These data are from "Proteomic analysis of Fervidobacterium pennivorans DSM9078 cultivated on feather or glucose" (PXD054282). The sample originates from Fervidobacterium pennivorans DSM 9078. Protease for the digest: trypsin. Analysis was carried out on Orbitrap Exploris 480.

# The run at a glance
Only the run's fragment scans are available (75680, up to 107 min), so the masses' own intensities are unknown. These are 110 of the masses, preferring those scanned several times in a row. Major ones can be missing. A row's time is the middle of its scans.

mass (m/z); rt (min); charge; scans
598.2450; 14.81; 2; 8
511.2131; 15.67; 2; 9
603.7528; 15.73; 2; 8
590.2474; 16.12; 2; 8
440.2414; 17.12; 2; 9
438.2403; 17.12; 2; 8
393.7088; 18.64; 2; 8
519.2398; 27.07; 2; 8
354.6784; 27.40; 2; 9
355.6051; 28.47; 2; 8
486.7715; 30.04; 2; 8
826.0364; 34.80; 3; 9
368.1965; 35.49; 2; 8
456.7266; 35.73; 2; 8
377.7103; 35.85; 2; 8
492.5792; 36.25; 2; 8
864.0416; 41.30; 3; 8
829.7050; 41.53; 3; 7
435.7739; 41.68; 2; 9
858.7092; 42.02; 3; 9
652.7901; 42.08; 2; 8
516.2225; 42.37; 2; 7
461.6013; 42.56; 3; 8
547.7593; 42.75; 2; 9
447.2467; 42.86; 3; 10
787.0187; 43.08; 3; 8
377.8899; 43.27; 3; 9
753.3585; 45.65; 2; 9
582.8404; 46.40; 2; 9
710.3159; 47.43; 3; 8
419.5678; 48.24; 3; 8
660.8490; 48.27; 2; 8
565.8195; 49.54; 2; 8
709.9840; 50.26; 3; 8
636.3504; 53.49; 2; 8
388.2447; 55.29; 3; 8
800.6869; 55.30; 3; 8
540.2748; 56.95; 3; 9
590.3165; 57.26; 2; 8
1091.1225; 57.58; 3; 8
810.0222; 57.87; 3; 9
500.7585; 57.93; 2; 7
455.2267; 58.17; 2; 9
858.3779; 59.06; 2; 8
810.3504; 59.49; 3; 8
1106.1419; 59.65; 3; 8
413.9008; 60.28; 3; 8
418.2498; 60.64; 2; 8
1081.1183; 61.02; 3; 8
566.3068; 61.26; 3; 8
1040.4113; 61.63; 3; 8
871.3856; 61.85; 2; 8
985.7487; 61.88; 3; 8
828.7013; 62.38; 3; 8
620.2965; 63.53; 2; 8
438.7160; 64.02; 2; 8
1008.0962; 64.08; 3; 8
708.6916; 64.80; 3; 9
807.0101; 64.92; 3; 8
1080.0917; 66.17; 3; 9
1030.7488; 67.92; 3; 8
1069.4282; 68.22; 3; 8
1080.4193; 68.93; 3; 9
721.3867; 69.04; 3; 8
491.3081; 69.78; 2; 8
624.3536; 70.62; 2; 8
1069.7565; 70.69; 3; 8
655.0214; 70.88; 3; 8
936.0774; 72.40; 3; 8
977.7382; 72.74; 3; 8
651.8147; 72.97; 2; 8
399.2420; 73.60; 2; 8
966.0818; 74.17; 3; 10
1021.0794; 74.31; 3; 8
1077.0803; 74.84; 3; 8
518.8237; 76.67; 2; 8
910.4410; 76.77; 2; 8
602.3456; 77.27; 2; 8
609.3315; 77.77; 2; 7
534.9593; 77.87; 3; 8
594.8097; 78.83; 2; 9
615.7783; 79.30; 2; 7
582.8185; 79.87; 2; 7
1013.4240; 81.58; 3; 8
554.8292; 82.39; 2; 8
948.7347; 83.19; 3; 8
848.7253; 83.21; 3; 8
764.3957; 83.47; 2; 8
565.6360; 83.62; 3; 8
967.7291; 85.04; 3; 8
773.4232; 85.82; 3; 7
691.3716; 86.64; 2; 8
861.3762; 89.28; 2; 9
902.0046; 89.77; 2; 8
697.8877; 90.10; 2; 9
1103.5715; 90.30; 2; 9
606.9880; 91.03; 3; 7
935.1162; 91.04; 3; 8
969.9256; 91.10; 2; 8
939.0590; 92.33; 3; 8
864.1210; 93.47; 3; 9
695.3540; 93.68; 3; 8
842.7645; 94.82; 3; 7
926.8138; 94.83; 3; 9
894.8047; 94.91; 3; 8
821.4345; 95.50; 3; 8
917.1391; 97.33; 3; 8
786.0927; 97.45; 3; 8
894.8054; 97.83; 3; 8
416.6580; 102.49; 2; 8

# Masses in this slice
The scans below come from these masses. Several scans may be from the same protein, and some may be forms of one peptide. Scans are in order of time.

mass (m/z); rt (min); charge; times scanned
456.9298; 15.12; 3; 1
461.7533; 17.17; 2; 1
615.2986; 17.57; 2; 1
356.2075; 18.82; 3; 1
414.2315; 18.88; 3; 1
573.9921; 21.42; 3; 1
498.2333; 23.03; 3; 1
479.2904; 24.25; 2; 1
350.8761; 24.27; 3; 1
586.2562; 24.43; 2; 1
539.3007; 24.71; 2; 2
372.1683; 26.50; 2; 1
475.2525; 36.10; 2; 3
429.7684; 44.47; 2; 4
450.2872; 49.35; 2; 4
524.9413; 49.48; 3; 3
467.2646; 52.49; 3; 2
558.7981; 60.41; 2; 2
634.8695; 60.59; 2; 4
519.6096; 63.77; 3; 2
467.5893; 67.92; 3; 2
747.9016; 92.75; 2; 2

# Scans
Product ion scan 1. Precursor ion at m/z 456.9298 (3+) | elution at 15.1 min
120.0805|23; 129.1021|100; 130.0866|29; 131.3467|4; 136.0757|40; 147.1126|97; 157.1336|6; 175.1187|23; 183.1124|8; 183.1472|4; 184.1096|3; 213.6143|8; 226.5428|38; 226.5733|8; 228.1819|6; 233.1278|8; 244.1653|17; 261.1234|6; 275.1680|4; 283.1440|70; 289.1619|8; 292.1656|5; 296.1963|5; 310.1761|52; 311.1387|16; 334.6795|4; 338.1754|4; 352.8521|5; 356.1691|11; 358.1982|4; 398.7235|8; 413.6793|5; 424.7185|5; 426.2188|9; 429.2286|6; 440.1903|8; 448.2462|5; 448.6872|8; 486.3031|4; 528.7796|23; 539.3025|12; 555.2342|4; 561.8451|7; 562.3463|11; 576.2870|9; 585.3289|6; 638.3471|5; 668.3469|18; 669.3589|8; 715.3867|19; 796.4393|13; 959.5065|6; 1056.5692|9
Candidates, best first:
  KALPYKEIHNR - very high
Source protein: Ribosomal RNA small subunit methyltransferase H (rsmH, H9UF14)
Interpreted peaks: 136.0757 = immonium Y; 175.1187 = y1; 183.1124 = b2-NH3; 213.6143 = y3++; 289.1619 = y2; 296.1963 = b3-NH3; 334.6795 = y5++; 398.7235 = y6++; 426.2188 = y3; 528.7796 = y8++; 539.3025 = y4; 585.3289 = y9++; 668.3469 = y5; 796.4393 = y6; 959.5065 = y7; 1056.5692 = y8

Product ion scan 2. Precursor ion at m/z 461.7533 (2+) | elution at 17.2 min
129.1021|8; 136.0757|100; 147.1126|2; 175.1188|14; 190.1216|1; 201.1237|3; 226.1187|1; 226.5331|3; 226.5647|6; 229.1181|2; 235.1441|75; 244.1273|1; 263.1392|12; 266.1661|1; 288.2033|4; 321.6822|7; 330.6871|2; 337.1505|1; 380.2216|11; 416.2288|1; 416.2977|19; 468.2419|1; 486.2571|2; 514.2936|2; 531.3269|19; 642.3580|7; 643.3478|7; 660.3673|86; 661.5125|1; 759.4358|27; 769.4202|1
Candidates, best first:
  YVEDKIR - very high
Source protein: 2-oxoacid:acceptor oxidoreductase, gamma subunit, pyruvate/2-ketoisovalerate family (Ferpe_1203, H9UCP8)
Interpreted peaks: 136.0757 = immonium Y; 175.1188 = y1; 201.1237 = int VE-CO; 229.1181 = int VE; 235.1441 = a2; 244.1273 = int DK; 263.1392 = b2; 266.1661 = y4++; 288.2033 = y2; 321.6822 = y5-H2O++; 330.6871 = y5++; 380.2216 = y6++; 416.2977 = y3; 486.2571 = int EDKI; 514.2936 = y4-NH3; 531.3269 = y4; 642.3580 = y5-H2O; 660.3673 = y5; 759.4358 = y6

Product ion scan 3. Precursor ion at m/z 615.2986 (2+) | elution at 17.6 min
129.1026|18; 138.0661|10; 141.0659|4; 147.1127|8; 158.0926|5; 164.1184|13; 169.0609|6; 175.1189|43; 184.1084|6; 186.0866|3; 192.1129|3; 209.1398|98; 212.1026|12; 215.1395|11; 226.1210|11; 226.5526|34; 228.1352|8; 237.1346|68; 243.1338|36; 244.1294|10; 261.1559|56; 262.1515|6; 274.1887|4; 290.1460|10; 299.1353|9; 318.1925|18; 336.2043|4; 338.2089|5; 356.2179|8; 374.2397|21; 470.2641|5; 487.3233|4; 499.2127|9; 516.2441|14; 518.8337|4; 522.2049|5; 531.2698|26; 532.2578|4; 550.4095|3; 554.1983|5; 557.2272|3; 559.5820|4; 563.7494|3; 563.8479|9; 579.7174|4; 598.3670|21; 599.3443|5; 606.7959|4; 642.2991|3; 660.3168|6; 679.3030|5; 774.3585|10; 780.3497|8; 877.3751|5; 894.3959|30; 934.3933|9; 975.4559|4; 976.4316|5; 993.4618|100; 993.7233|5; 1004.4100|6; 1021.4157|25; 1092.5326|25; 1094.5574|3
Candidates, best first:
  HVVNTYPEDR - very high
Source protein: Ribosomal RNA small subunit methyltransferase H (rsmH, H9UF14)
Interpreted peaks: 158.0926 = y1-NH3; 175.1189 = y1; 209.1398 = a2; 237.1346 = b2; 290.1460 = y2; 318.1925 = b3-H2O; 336.2043 = b3; 499.2127 = y4-NH3; 516.2441 = y4; 679.3030 = y5; 780.3497 = y6; 877.3751 = y7-NH3; 894.3959 = y7; 975.4559 = y8-H2O; 976.4316 = y8-NH3; 993.4618 = y8; 1092.5326 = y9

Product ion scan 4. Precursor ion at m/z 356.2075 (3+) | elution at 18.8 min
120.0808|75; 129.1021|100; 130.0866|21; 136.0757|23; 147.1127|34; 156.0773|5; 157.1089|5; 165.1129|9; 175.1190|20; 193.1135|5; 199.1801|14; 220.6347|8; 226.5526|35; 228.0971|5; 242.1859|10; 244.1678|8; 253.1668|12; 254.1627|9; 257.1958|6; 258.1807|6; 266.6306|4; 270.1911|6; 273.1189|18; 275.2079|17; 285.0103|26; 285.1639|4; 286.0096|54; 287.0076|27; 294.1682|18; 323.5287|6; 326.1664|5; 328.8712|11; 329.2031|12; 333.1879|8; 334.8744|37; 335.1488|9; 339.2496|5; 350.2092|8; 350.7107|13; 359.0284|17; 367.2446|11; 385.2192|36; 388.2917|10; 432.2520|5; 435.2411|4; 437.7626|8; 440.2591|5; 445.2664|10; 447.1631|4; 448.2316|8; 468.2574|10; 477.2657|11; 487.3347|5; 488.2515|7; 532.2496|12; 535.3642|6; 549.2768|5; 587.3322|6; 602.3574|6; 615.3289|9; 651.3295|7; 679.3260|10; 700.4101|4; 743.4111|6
Candidates, best first:
  IRDM[Oxidation]FLKK - very high
Source protein: 2-oxoacid:acceptor oxidoreductase, gamma subunit, pyruvate/2-ketoisovalerate family (Ferpe_1203, H9UCP8)
Interpreted peaks: 120.0808 = immonium F; 129.1021 = y1-H2O; 130.0866 = y1-NH3; 147.1127 = y1; 193.1135 = b3++; 253.1668 = b2-NH3; 257.1958 = y2-H2O; 258.1807 = y2-NH3; 266.6306 = b4++; 270.1911 = b2; 275.2079 = y2; 333.1879 = y5-NH3++; 334.8744 = precursor-CH4SO+++; 385.2192 = b3; 388.2917 = y3; 445.2664 = y7-CH4SO++; 468.2574 = y7-H2O++; 477.2657 = y7++; 532.2496 = b4; 535.3642 = y4; 615.3289 = b5-CH4SO; 651.3295 = a5; 679.3260 = b5

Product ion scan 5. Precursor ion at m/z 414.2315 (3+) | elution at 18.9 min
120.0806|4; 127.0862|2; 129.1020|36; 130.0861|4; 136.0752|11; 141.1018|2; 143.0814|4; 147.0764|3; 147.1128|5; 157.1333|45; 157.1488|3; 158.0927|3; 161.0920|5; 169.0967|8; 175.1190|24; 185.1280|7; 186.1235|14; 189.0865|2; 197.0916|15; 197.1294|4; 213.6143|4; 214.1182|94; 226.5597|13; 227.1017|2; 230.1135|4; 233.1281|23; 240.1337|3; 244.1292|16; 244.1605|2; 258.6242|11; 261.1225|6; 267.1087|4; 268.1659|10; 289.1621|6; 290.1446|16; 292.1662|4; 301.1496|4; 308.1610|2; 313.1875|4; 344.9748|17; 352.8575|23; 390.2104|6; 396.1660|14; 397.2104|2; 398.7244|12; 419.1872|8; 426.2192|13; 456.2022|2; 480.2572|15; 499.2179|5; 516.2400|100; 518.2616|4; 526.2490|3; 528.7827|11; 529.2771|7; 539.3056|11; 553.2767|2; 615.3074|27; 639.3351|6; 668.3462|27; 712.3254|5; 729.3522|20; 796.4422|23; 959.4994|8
Relative to scan 1, this peptide measures about 128.09 Da lighter. The peaks in common include that scan's y3, y3++, y4, y5, y6, y6++, y7 and y8++.
Candidates, best first:
  ALPYKEIHNR - very high
Source protein: Ribosomal RNA small subunit methyltransferase H (rsmH, H9UF14)
Interpreted peaks: 136.0752 = immonium Y; 157.1333 = a2; 158.0927 = y1-NH3; 175.1190 = y1; 185.1280 = b2; 213.6143 = y3++; 289.1621 = y2; 352.8575 = y8+++; 390.2104 = y6-NH3++; 398.7244 = y6++; 426.2192 = y3; 480.2572 = y7++; 518.2616 = int PYKE; 528.7827 = y8++; 539.3056 = y4; 668.3462 = y5; 796.4422 = y6; 959.4994 = y7
Further peaks fit a co-eluting peptide: VNVPEDR [z=2] - 214.1182 = b2; 290.1446 = y2; 313.1875 = b3; 419.1872 = y3; 516.2400 = y4; 615.3074 = y5; 729.3522 = y6

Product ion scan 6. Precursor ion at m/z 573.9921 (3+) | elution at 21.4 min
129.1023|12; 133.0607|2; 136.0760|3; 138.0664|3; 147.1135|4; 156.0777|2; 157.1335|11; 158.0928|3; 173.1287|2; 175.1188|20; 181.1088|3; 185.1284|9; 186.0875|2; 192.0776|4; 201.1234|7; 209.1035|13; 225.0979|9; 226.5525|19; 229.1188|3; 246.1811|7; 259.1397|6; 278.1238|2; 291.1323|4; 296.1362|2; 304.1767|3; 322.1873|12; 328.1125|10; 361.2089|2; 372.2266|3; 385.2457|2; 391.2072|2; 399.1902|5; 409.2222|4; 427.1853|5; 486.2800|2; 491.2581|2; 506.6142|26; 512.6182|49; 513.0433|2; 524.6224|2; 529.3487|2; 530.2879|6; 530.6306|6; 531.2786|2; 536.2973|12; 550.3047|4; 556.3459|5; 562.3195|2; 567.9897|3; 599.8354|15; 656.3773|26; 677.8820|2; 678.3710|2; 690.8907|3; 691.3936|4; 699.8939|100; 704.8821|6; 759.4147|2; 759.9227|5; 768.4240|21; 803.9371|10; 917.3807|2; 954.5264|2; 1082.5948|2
Candidates, best first:
  IAHSIVQNRPINTTR - very high
Source protein: Ribosomal RNA small subunit methyltransferase H (rsmH, H9UF14)
Interpreted peaks: 157.1335 = a2; 158.0928 = y1-NH3; 173.1287 = int SI-CO; 175.1188 = y1; 181.1088 = int AH-CO; 185.1284 = b2; 201.1234 = int SI; 209.1035 = int AH; 225.0979 = int HS; 259.1397 = y2-NH3; 278.1238 = int AHS-H2O; 296.1362 = int AHS; 304.1767 = b3-H2O; 322.1873 = b3; 391.2072 = b4-H2O; 409.2222 = b4; 491.2581 = y4; 512.6182 = y13+++; 536.2973 = y14+++; 550.3047 = y9++; 567.9897 = precursor-H2O+++; 599.8354 = y10++; 656.3773 = y11++; 690.8907 = y12-H2O++; 691.3936 = y12-H2O++ isotope; 699.8939 = y12++; 759.4147 = y13-H2O++; 768.4240 = y13++; 803.9371 = y14++

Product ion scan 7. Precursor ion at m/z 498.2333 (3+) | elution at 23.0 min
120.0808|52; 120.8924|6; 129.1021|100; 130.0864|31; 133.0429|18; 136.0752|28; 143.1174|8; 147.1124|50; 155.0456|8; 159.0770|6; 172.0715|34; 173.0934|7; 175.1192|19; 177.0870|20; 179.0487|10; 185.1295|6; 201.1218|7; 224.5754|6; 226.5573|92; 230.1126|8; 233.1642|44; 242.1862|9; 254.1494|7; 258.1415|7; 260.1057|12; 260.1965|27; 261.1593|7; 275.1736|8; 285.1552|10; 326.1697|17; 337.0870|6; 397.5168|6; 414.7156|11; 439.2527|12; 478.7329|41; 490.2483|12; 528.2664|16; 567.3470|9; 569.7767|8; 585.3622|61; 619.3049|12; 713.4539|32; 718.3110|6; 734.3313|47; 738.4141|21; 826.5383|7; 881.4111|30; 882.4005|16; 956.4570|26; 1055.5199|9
Candidates, best first:
  ALHRGYEEVTC[Carbamidomethyl]SA - high
Source protein: 2-oxoacid:acceptor oxidoreductase, gamma subunit, pyruvate/2-ketoisovalerate family (Ferpe_1203, H9UCP8)
Interpreted peaks: 133.0429 = immonium C(cam); 136.0752 = immonium Y; 159.0770 = y2-H2O; 177.0870 = y2; 185.1295 = b2; 478.7329 = b8++; 528.2664 = b9++; 956.4570 = b8; 1055.5199 = b9

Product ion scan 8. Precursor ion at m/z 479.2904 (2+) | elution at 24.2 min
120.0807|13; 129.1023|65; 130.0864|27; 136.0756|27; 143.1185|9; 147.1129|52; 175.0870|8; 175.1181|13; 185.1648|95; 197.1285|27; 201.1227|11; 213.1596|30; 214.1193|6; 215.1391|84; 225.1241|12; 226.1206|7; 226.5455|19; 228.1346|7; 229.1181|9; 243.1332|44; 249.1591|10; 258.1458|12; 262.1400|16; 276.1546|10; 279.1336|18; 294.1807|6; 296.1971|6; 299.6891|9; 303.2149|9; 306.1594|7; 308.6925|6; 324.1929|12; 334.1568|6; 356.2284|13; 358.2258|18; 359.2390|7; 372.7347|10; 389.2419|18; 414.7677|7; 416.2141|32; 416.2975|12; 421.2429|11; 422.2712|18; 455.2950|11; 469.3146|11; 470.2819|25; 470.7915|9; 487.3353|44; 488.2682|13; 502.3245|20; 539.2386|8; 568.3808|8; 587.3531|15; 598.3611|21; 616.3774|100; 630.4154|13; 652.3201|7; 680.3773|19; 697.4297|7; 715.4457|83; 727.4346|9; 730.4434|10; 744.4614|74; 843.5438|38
Candidates, best first:
  ELVEAIRK - very high
Source protein: Ribosomal RNA small subunit methyltransferase H (rsmH, H9UF14)
Interpreted peaks: 129.1023 = y1-H2O; 130.0864 = y1-NH3; 147.1129 = y1; 185.1648 = int LV-CO; 201.1227 = int VE-CO; 213.1596 = int LV; 215.1391 = a2; 225.1241 = b2-H2O; 229.1181 = int VE; 243.1332 = b2; 299.6891 = y5-H2O++; 303.2149 = y2; 308.6925 = y5++; 324.1929 = b3-H2O; 358.2258 = y6++; 414.7677 = y7++; 416.2975 = y3; 470.2819 = precursor-H2O++; 487.3353 = y4; 598.3611 = y5-H2O; 616.3774 = y5; 697.4297 = y6-H2O; 715.4457 = y6

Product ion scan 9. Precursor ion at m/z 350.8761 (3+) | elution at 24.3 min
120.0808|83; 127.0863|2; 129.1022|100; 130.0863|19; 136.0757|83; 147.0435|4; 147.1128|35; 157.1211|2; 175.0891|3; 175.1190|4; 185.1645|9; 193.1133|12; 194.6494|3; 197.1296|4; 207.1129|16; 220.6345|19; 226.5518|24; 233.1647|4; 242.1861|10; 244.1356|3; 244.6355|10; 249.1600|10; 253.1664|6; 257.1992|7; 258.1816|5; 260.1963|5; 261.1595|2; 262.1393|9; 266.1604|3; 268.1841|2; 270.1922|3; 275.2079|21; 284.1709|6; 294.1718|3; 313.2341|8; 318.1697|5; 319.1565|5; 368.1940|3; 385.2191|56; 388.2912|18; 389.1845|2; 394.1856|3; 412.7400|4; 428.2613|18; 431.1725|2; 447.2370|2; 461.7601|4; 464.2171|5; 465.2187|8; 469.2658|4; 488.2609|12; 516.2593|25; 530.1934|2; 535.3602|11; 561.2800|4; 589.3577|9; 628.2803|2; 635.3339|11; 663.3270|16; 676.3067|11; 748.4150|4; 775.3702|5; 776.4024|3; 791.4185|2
Relative to scan 4, the neutral mass is about 15.99 Da lighter. Shared peaks include scan 4's b2, b3, b3++, y1, y2, y3 and y4. Shifted by that mass, divided by the ion's charge: scan 4's b4 to 516.2593, b5 to 663.3270, y7++ to 469.2658.
Candidates, best first:
  IRDMFLKK - very high
Source protein: 2-oxoacid:acceptor oxidoreductase, gamma subunit, pyruvate/2-ketoisovalerate family (Ferpe_1203, H9UCP8)
Interpreted peaks: 120.0808 = immonium F; 127.0863 = b2-NH3++; 129.1022 = y1-H2O; 130.0863 = y1-NH3; 147.1128 = y1; 193.1133 = b3++; 194.6494 = y3++; 233.1647 = int FL-CO; 242.1861 = int LK; 253.1664 = b2-NH3; 257.1992 = y2-H2O; 258.1816 = y2-NH3; 261.1595 = int FL; 268.1841 = y4++; 270.1922 = b2; 275.2079 = y2; 368.1940 = b3-NH3; 385.2191 = b3; 388.2912 = y3; 469.2658 = y7++; 488.2609 = a4; 516.2593 = b4; 535.3602 = y4; 635.3339 = a5; 663.3270 = b5

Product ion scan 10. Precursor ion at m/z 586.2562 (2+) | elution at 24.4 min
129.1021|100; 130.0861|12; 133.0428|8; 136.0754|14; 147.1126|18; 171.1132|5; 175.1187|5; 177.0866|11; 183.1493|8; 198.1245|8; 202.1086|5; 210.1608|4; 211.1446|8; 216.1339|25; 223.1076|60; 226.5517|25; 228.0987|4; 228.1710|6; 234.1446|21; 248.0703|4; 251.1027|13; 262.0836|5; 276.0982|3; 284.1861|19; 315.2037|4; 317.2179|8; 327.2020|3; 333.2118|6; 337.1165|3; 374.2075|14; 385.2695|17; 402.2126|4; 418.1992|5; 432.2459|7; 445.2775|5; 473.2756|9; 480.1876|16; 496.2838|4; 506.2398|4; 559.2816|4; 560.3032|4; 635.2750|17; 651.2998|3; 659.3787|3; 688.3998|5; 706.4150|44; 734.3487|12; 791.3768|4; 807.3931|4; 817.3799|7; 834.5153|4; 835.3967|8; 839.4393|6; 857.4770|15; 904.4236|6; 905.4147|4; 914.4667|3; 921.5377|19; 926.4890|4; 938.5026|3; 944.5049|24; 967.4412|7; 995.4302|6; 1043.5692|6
Relative to scan 7, the neutral mass is about 321.18 Da lighter. Recurring here: that scan's y2. Shifted by that mass: that scan's b8 to 635.2750 (b5 here), b9 to 734.3487 (b6 here).
Candidates, best first:
  RGYEEVTC[Carbamidomethyl]SA - moderate
Source protein: 2-oxoacid:acceptor oxidoreductase, gamma subunit, pyruvate/2-ketoisovalerate family (Ferpe_1203, H9UCP8), if the peptide is right
Interpreted peaks: 133.0428 = immonium C(cam); 136.0754 = immonium Y; 177.0866 = y2; 337.1165 = y3; 418.1992 = b7++; 506.2398 = b4; 635.2750 = b5; 734.3487 = b6; 817.3799 = b7-H2O; 835.3967 = b7; 995.4302 = b8

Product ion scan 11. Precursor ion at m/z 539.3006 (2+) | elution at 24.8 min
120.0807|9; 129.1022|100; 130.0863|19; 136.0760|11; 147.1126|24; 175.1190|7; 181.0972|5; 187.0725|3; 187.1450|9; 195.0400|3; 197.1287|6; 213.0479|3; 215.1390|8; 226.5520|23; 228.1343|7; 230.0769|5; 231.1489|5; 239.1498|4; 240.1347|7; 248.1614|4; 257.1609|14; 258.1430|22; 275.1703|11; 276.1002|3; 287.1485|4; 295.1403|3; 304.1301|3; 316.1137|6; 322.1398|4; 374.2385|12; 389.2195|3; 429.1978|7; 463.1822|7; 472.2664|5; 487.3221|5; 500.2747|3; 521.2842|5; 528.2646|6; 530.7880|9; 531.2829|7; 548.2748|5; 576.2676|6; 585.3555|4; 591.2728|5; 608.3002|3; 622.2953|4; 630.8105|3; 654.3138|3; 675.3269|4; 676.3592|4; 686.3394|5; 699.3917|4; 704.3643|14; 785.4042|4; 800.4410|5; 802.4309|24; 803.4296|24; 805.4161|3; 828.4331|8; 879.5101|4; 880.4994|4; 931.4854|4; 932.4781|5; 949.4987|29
Candidates, best first:
  KFGEEIVQK - very high
Source protein: 2-oxoacid:acceptor oxidoreductase, gamma subunit, pyruvate/2-ketoisovalerate family (Ferpe_1203, H9UCP8)
Interpreted peaks: 120.0807 = immonium F; 129.1022 = y1-H2O; 130.0863 = y1-NH3; 147.1126 = y1; 257.1609 = y2-H2O; 258.1430 = y2-NH3; 275.1703 = y2; 316.1137 = int GEE; 374.2385 = y3; 429.1978 = int GEEI; 463.1822 = int FGEE; 487.3221 = y4; 530.7880 = precursor-NH3++; 591.2728 = b5; 704.3643 = b6; 802.4309 = y7; 803.4296 = b7; 931.4854 = b8; 932.4781 = y8-NH3; 949.4987 = y8

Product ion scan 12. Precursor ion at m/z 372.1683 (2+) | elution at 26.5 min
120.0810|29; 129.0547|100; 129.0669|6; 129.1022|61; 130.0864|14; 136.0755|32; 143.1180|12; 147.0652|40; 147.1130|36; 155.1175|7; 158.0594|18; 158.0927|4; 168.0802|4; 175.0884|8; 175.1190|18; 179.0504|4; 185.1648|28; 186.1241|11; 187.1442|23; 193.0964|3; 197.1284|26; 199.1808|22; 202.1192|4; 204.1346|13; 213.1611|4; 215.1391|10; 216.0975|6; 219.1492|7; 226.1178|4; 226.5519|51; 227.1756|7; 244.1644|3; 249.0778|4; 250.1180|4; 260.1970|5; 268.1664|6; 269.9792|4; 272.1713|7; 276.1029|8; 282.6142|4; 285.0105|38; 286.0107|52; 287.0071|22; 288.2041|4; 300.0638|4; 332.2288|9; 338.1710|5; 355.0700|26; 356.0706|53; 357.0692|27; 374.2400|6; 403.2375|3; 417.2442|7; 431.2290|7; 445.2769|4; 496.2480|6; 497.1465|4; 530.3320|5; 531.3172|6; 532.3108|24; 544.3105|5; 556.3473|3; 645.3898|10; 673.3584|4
Candidates, best first: unassigned

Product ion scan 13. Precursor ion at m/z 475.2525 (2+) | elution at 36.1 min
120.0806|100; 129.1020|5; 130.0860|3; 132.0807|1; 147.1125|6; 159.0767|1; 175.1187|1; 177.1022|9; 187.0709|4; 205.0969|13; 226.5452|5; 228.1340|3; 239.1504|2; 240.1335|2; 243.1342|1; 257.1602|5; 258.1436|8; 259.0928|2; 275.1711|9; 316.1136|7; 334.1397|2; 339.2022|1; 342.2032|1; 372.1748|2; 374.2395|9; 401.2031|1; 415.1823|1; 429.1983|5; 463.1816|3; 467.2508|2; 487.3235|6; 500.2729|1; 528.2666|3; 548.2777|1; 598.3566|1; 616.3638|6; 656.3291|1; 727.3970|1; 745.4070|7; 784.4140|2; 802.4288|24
Compared with scan 11, this peptide measures about 128.10 Da lighter. The peaks in common include scan 11's y1, y2, y3, y4 and y7. Shifted by that mass: that scan's b5 to 463.1816 (b4 here).
Candidates, best first:
  FGEEIVQK - very high
Source protein: 2-oxoacid:acceptor oxidoreductase, gamma subunit, pyruvate/2-ketoisovalerate family (Ferpe_1203, H9UCP8)
Interpreted peaks: 120.0806 = immonium F; 129.1020 = y1-H2O; 130.0860 = y1-NH3; 147.1125 = y1; 159.0767 = int GE-CO; 177.1022 = a2; 187.0709 = int GE; 205.0969 = b2; 228.1340 = int VQ; 243.1342 = int EI; 257.1602 = y2-H2O; 258.1436 = y2-NH3; 259.0928 = int EE; 275.1711 = y2; 316.1136 = int GEE; 334.1397 = b3; 342.2032 = int EIV; 372.1748 = int EEI; 374.2395 = y3; 429.1983 = int GEEI; 463.1816 = b4; 487.3235 = y4; 598.3566 = y5-H2O; 616.3638 = y5; 727.3970 = y6-H2O; 745.4070 = y6; 784.4140 = y7-H2O; 802.4288 = y7

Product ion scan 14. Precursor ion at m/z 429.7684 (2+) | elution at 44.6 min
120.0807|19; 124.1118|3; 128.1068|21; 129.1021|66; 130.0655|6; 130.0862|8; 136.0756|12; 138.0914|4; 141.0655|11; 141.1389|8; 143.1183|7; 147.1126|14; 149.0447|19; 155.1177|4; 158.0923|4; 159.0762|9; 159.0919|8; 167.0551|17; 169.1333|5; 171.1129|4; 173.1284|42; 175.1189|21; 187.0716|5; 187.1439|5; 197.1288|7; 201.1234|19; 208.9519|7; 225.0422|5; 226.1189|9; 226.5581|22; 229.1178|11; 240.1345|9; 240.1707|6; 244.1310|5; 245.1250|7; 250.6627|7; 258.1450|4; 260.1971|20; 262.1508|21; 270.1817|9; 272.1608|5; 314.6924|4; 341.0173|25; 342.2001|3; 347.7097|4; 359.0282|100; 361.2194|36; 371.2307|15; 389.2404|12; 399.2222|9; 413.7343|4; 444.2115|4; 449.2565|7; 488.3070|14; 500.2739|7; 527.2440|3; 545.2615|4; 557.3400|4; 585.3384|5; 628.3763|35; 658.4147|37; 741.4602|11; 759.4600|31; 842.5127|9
Candidates, best first:
  VTGIVELK - very high
Source protein: 2-oxoacid:acceptor oxidoreductase, gamma subunit, pyruvate/2-ketoisovalerate family (Ferpe_1203, H9UCP8)
Interpreted peaks: 129.1021 = y1-H2O; 130.0862 = y1-NH3; 147.1126 = y1; 173.1284 = a2; 201.1234 = b2; 240.1345 = b3-H2O; 258.1450 = b3; 260.1971 = y2; 270.1817 = int GIV; 272.1608 = int TGI; 342.2001 = int IVE; 371.2307 = b4; 389.2404 = y3; 399.2222 = int GIVE; 488.3070 = y4; 658.4147 = y6; 759.4600 = y7

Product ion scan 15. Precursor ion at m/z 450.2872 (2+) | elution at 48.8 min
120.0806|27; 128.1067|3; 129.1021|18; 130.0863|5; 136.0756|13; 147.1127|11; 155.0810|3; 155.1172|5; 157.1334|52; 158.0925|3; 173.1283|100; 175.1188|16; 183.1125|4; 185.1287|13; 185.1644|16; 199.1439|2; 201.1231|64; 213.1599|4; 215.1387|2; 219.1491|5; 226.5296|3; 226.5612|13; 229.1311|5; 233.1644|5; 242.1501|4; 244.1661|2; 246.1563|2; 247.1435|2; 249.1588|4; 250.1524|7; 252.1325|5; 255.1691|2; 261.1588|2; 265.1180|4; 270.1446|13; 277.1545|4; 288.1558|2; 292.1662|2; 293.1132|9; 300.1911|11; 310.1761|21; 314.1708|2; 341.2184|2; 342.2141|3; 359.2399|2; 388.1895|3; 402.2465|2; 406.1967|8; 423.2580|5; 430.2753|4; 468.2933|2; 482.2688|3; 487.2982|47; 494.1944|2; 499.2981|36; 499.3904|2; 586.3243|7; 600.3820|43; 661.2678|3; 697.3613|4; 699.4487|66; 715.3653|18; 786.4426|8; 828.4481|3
Candidates, best first:
  TVVLGAIAR - very high
Source protein: 2-oxoacid:acceptor oxidoreductase, gamma subunit, pyruvate/2-ketoisovalerate family (Ferpe_1203, H9UCP8)
Interpreted peaks: 157.1334 = int AI-CO; 158.0925 = y1-NH3; 173.1283 = a2; 175.1188 = y1; 183.1125 = b2-H2O; 185.1287 = int AI; 185.1644 = int VL-CO; 199.1439 = int VV; 201.1231 = b2; 213.1599 = int VL; 229.1311 = y2-NH3; 242.1501 = int LGA; 246.1563 = y2; 300.1911 = b3; 341.2184 = int VLGA; 342.2141 = y3-NH3; 359.2399 = y3; 430.2753 = y4; 487.2982 = y5; 600.3820 = y6; 699.4487 = y7

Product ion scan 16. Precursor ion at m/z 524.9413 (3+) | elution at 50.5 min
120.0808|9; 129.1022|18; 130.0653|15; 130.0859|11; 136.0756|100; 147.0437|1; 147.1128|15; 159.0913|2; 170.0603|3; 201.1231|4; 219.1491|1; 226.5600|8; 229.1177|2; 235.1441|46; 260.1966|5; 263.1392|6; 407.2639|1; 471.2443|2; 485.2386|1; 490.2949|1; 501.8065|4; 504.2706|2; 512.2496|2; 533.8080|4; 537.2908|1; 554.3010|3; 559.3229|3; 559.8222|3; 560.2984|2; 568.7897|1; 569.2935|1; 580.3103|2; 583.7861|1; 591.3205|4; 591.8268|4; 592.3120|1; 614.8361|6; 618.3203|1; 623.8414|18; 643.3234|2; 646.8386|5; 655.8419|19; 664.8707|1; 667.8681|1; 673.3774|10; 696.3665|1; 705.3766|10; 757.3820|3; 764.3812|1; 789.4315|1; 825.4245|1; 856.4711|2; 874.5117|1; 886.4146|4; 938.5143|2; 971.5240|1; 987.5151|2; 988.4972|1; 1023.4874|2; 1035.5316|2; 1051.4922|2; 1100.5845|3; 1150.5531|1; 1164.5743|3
Compared with scan 2, this peptide measures about 650.31 Da heavier. Recurring here: scan 2's b2. Moved by the same mass, divided by the ion's charge: scan 2's y1 to 825.4245 (y6 here), y2 to 938.5143 (y7 here), y4++ to 591.3205 (y9++ here), y5++ to 655.8419 (y10++ here), y6++ to 705.3766 (y11++ here).
Candidates, best first:
  YVEDKIRDM[Oxidation]FLK - very high
Source protein: 2-oxoacid:acceptor oxidoreductase, gamma subunit, pyruvate/2-ketoisovalerate family (Ferpe_1203, H9UCP8)
Interpreted peaks: 120.0808 = immonium F; 129.1022 = y1-H2O; 130.0859 = y1-NH3; 136.0756 = immonium Y; 147.1128 = y1; 201.1231 = int VE-CO; 229.1177 = int VE; 235.1441 = a2; 260.1966 = y2; 263.1392 = b2; 407.2639 = y3; 501.8065 = y8-CH4SO++; 533.8080 = y8++; 554.3010 = y4; 559.3229 = y9-CH4SO++; 559.8222 = y9-CH4SO++ isotope; 591.3205 = y9++; 591.8268 = y9++ isotope; 623.8414 = y10-CH4SO++; 646.8386 = y10-H2O++; 655.8419 = y10++; 673.3774 = y11-CH4SO++; 696.3665 = y11-H2O++; 705.3766 = y11++; 825.4245 = y6; 874.5117 = y7-CH4SO; 938.5143 = y7

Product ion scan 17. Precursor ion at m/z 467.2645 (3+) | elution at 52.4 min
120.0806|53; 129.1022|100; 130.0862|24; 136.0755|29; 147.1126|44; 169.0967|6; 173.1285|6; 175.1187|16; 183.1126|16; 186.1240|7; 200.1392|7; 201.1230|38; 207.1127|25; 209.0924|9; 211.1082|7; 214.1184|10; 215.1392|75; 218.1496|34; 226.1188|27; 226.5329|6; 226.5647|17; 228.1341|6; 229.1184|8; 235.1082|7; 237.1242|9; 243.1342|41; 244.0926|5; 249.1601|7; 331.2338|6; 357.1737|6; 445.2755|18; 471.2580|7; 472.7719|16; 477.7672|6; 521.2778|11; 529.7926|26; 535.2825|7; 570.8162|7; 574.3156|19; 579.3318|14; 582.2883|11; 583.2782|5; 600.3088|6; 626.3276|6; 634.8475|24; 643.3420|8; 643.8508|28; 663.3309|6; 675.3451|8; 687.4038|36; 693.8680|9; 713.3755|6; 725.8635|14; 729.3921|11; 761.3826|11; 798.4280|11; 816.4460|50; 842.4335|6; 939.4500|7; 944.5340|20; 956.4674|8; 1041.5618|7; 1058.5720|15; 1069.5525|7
Candidates, best first:
  IEVNKELENLAK - very high
Source protein: Ribosomal RNA small subunit methyltransferase H (rsmH, H9UF14)
Interpreted peaks: 129.1022 = y1-H2O; 130.0862 = y1-NH3; 147.1126 = y1; 186.1240 = int VN-CO; 200.1392 = y2-H2O; 201.1230 = y2-NH3; 211.1082 = int EV-H2O; 214.1184 = int VN; 215.1392 = a2; 218.1496 = y2; 228.1341 = int NL; 229.1184 = int EV; 243.1342 = b2; 244.0926 = int EN; 331.2338 = y3; 357.1737 = int LEN; 445.2755 = y4; 471.2580 = int EVNK; 472.7719 = y8++; 521.2778 = y9-NH3++; 529.7926 = y9++; 535.2825 = b9++; 570.8162 = y10-NH3++; 574.3156 = y5; 579.3318 = y10++; 634.8475 = y11-H2O++; 643.8508 = y11++; 687.4038 = y6; 713.3755 = b6; 798.4280 = y7-H2O; 816.4460 = y7; 944.5340 = y8; 1041.5618 = y9-NH3; 1058.5720 = y9; 1069.5525 = b9

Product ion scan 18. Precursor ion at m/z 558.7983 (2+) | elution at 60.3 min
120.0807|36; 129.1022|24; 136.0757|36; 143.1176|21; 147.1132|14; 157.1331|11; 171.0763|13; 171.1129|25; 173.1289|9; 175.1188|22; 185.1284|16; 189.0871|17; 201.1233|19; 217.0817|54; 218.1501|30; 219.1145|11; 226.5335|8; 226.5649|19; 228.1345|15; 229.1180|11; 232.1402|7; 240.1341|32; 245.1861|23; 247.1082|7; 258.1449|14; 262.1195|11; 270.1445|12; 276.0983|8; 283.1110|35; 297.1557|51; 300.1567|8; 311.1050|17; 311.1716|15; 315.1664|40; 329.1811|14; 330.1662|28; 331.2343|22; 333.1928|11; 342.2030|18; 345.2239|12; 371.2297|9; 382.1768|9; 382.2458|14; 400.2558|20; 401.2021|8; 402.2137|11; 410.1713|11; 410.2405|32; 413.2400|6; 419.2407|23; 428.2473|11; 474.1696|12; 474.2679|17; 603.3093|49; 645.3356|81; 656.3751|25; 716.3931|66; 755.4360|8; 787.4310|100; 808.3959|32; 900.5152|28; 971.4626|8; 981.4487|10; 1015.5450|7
Candidates, best first:
  TDIALEELGR - very high
Source protein: 2-oxoacid:acceptor oxidoreductase, gamma subunit, pyruvate/2-ketoisovalerate family (Ferpe_1203, H9UCP8)
Interpreted peaks: 175.1188 = y1; 189.0871 = a2; 217.0817 = b2; 232.1402 = y2; 300.1567 = int DIA; 330.1662 = b3; 345.2239 = y3; 401.2021 = b4; 413.2400 = int DIAL; 474.2679 = y4; 603.3093 = y5; 716.3931 = y6; 787.4310 = y7; 900.5152 = y8; 1015.5450 = y9

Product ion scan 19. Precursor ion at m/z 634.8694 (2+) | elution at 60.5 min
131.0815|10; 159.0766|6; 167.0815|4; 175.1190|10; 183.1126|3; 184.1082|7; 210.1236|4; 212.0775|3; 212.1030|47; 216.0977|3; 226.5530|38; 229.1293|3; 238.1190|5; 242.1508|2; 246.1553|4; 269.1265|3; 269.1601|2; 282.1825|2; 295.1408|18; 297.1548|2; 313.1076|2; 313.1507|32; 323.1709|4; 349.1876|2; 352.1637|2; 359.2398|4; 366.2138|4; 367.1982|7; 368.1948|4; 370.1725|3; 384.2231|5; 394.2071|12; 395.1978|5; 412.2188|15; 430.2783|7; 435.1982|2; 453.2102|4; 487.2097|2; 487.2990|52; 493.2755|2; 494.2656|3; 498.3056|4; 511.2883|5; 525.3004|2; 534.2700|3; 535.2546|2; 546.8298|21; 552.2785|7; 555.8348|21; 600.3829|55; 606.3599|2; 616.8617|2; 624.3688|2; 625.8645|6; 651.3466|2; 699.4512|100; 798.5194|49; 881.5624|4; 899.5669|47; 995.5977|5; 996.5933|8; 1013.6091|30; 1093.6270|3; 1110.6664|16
Against scan 15, the neutral mass is about 369.16 Da heavier. The peaks in common include scan 15's y1, y2, y3, y4, y5, y6 and y7.
Candidates, best first:
  GTPNTVVLGAIAR - very high
Source protein: 2-oxoacid:acceptor oxidoreductase, gamma subunit, pyruvate/2-ketoisovalerate family (Ferpe_1203, H9UCP8)
Interpreted peaks: 131.0815 = a2; 159.0766 = b2; 175.1190 = y1; 184.1082 = int PN-CO; 212.1030 = int PN; 216.0977 = int NT; 229.1293 = y2-NH3; 238.1190 = b3-H2O; 242.1508 = int LGA; 246.1553 = y2; 295.1408 = int TPN-H2O; 313.1507 = int TPN; 352.1637 = b4-H2O; 359.2398 = y3; 370.1725 = b4; 412.2188 = int PNTV; 430.2783 = y4; 453.2102 = b5-H2O; 487.2990 = y5; 498.3056 = y10-H2O++; 511.2883 = int PNTVV; 546.8298 = y11-H2O++; 552.2785 = b6-H2O; 555.8348 = y11++; 600.3829 = y6; 606.3599 = y12++; 624.3688 = int PNTVVL; 625.8645 = precursor-H2O++; 651.3466 = b7-H2O; 699.4512 = y7; 798.5194 = y8; 881.5624 = y9-H2O; 899.5669 = y9; 995.5977 = y10-H2O; 1013.6091 = y10; 1093.6270 = y11-NH3; 1110.6664 = y11

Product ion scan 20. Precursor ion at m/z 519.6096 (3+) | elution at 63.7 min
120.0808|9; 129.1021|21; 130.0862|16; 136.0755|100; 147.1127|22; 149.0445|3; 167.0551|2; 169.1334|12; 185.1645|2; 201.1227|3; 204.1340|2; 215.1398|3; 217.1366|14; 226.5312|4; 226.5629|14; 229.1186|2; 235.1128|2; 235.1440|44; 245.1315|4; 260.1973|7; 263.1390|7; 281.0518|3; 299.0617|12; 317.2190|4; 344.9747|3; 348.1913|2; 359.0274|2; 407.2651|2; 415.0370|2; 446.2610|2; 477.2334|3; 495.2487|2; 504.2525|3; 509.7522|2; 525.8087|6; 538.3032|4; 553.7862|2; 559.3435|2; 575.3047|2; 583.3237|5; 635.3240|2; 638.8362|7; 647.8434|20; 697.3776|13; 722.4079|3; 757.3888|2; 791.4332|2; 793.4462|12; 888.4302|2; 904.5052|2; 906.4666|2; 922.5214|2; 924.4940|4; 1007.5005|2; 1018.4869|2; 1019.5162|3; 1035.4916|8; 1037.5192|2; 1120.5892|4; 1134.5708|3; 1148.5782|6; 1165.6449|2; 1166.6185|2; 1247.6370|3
Against scan 16, the neutral mass is about 16.00 Da lighter. The peaks in common include scan 16's b2, y1, y2 and y3. Shifted by that mass, divided by the ion's charge: that scan's y4 to 538.3032, y7 to 922.5214, y8++ to 525.8087, y9++ to 583.3237, y10++ to 647.8434.
Candidates, best first:
  YVEDKIRDMFLK - very high
Source protein: 2-oxoacid:acceptor oxidoreductase, gamma subunit, pyruvate/2-ketoisovalerate family (Ferpe_1203, H9UCP8)
Interpreted peaks: 120.0808 = immonium F; 129.1021 = y1-H2O; 130.0862 = y1-NH3; 136.0755 = immonium Y; 147.1127 = y1; 201.1227 = int VE-CO; 204.1340 = y3++; 229.1186 = int VE; 235.1440 = a2; 245.1315 = b2-H2O; 260.1973 = y2; 263.1390 = b2; 407.2651 = y3; 525.8087 = y8++; 538.3032 = y4; 583.3237 = y9++; 635.3240 = y5-H2O; 638.8362 = y10-H2O++; 647.8434 = y10++; 697.3776 = y11++; 791.4332 = y6-H2O; 922.5214 = y7; 1019.5162 = b8; 1165.6449 = y9
Further peaks fit a co-eluting peptide: IMAYIEIGK [z=2] - 317.2190 = y3; 446.2610 = y4; 559.3435 = y5; 722.4079 = y6; 793.4462 = y7

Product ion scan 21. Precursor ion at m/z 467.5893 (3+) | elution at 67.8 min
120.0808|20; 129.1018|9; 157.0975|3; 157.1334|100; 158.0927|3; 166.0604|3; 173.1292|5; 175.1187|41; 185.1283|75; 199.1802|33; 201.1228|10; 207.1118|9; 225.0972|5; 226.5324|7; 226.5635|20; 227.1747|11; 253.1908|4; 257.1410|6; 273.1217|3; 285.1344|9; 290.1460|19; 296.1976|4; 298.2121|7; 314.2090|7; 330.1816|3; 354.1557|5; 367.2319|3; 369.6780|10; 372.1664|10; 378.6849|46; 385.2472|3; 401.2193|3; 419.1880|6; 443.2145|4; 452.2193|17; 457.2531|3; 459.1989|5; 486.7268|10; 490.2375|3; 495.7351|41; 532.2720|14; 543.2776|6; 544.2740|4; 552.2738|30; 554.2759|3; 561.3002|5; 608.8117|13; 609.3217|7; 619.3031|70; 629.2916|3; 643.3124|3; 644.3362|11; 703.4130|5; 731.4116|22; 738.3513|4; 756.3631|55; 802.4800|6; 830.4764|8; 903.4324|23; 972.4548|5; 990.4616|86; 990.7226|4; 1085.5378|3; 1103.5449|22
Candidates, best first:
  IAIISFHSLEDR - very high
Source protein: Ribosomal RNA small subunit methyltransferase H (rsmH, H9UF14)
Interpreted peaks: 120.0808 = immonium F; 157.1334 = a2; 158.0927 = y1-NH3; 173.1292 = int IS-CO; 175.1187 = y1; 185.1283 = b2; 199.1802 = int II-CO; 201.1228 = int IS; 225.0972 = int HS; 227.1747 = int II; 257.1410 = int FH-CO; 273.1217 = y2-NH3; 285.1344 = int FH; 290.1460 = y2; 296.1976 = int IIS-H2O; 298.2121 = b3; 314.2090 = int IIS; 354.1557 = int SFH-H2O; 369.6780 = y6-H2O++; 372.1664 = int SFH; 378.6849 = y6++; 385.2472 = int AIIS; 419.1880 = y3; 443.2145 = y7-H2O++; 452.2193 = y7++; 459.1989 = int SFHS; 486.7268 = y8-H2O++; 495.7351 = y8++; 532.2720 = y4; 552.2738 = y9++; 619.3031 = y5; 644.3362 = y11++; 738.3513 = y6-H2O; 756.3631 = y6; 903.4324 = y7; 972.4548 = y8-H2O; 990.4616 = y8; 1085.5378 = y9-H2O; 1103.5449 = y9

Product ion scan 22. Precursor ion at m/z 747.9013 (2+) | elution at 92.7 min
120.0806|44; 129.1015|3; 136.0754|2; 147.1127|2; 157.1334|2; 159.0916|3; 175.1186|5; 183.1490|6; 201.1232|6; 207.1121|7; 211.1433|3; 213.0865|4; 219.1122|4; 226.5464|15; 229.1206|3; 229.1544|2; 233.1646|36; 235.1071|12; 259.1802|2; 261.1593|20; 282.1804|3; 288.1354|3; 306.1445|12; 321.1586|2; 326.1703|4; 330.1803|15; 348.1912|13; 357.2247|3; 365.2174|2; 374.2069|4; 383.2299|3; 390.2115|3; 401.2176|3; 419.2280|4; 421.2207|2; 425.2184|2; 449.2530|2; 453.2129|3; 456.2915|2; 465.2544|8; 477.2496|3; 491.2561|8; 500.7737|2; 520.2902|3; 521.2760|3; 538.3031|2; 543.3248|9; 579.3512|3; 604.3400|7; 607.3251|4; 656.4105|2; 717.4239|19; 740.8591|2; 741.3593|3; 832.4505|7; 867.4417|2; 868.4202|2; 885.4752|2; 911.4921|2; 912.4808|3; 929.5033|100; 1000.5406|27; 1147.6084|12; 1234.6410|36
Candidates, best first:
  FLSFAPDLLTTGGR - very high
Source protein: Ribosomal RNA small subunit methyltransferase H (rsmH, H9UF14)
Interpreted peaks: 120.0806 = immonium F; 175.1186 = y1; 201.1232 = int LS; 207.1121 = int SF-CO; 213.0865 = int PD; 219.1122 = int FA; 233.1646 = a2; 235.1071 = int SF; 261.1593 = b2; 288.1354 = int SFA-H2O; 306.1445 = int SFA; 326.1703 = int PDL; 330.1803 = b3-H2O; 348.1912 = b3; 390.2115 = y4; 419.2280 = int LSFA; 465.2544 = y9++; 477.2496 = b4-H2O; 491.2561 = y5; 500.7737 = y10++; 604.3400 = y6; 717.4239 = y7; 832.4505 = y8; 911.4921 = y9-H2O; 912.4808 = y9-NH3; 929.5033 = y9; 1000.5406 = y10; 1147.6084 = y11; 1234.6410 = y12

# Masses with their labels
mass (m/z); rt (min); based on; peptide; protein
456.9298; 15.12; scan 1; KALPYKEIHNR; rsmH
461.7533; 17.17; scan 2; YVEDKIR; 2-oxoacid:acceptor oxidoreductase, gamma subunit, pyruvate/2-ketoisovalerate family (H9UCP8)
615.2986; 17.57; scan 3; HVVNTYPEDR; rsmH
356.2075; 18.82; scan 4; IRDM[Oxidation]FLKK; 2-oxoacid:acceptor oxidoreductase, gamma subunit, pyruvate/2-ketoisovalerate family (H9UCP8)
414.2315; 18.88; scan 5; ALPYKEIHNR; rsmH
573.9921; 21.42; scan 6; IAHSIVQNRPINTTR; rsmH
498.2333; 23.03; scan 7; ALHRGYEEVTC[Carbamidomethyl]SA; 2-oxoacid:acceptor oxidoreductase, gamma subunit, pyruvate/2-ketoisovalerate family (H9UCP8)
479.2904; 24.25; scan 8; ELVEAIRK; rsmH
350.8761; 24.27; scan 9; IRDMFLKK; 2-oxoacid:acceptor oxidoreductase, gamma subunit, pyruvate/2-ketoisovalerate family (H9UCP8)
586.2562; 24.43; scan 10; RGYEEVTC[Carbamidomethyl]SA (uncertain); 2-oxoacid:acceptor oxidoreductase, gamma subunit, pyruvate/2-ketoisovalerate family (H9UCP8), if the peptide is right
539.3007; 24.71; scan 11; KFGEEIVQK; 2-oxoacid:acceptor oxidoreductase, gamma subunit, pyruvate/2-ketoisovalerate family (H9UCP8)
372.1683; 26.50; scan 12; unlabelled; -
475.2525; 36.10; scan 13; FGEEIVQK; 2-oxoacid:acceptor oxidoreductase, gamma subunit, pyruvate/2-ketoisovalerate family (H9UCP8)
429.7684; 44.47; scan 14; VTGIVELK; 2-oxoacid:acceptor oxidoreductase, gamma subunit, pyruvate/2-ketoisovalerate family (H9UCP8)
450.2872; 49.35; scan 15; TVVLGAIAR; 2-oxoacid:acceptor oxidoreductase, gamma subunit, pyruvate/2-ketoisovalerate family (H9UCP8)
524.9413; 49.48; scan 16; YVEDKIRDM[Oxidation]FLK; 2-oxoacid:acceptor oxidoreductase, gamma subunit, pyruvate/2-ketoisovalerate family (H9UCP8)
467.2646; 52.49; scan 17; IEVNKELENLAK; rsmH
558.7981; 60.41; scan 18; TDIALEELGR; 2-oxoacid:acceptor oxidoreductase, gamma subunit, pyruvate/2-ketoisovalerate family (H9UCP8)
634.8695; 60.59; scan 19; GTPNTVVLGAIAR; 2-oxoacid:acceptor oxidoreductase, gamma subunit, pyruvate/2-ketoisovalerate family (H9UCP8)
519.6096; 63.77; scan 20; YVEDKIRDMFLK; 2-oxoacid:acceptor oxidoreductase, gamma subunit, pyruvate/2-ketoisovalerate family (H9UCP8)
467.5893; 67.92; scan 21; IAIISFHSLEDR; rsmH
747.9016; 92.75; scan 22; FLSFAPDLLTTGGR; rsmH

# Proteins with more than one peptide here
- Scans 1, 3, 5, 6, 8, 17, 21 and 22: 8 peptides of Ribosomal RNA small subunit methyltransferase H (rsmH, H9UF14). These scans cover residues 142-151, 168-200 and 214-251 of its 294 residues.
- Scans 2, 4, 7, 9, 11, 13, 14, 15, 16, 18, 19 and 20: 10 peptides of 2-oxoacid:acceptor oxidoreductase, gamma subunit, pyruvate/2-ketoisovalerate family (Ferpe_1203, H9UCP8). These scans cover residues 124-175 and 179-191 of its 191 residues. Scan 10 may belong here too.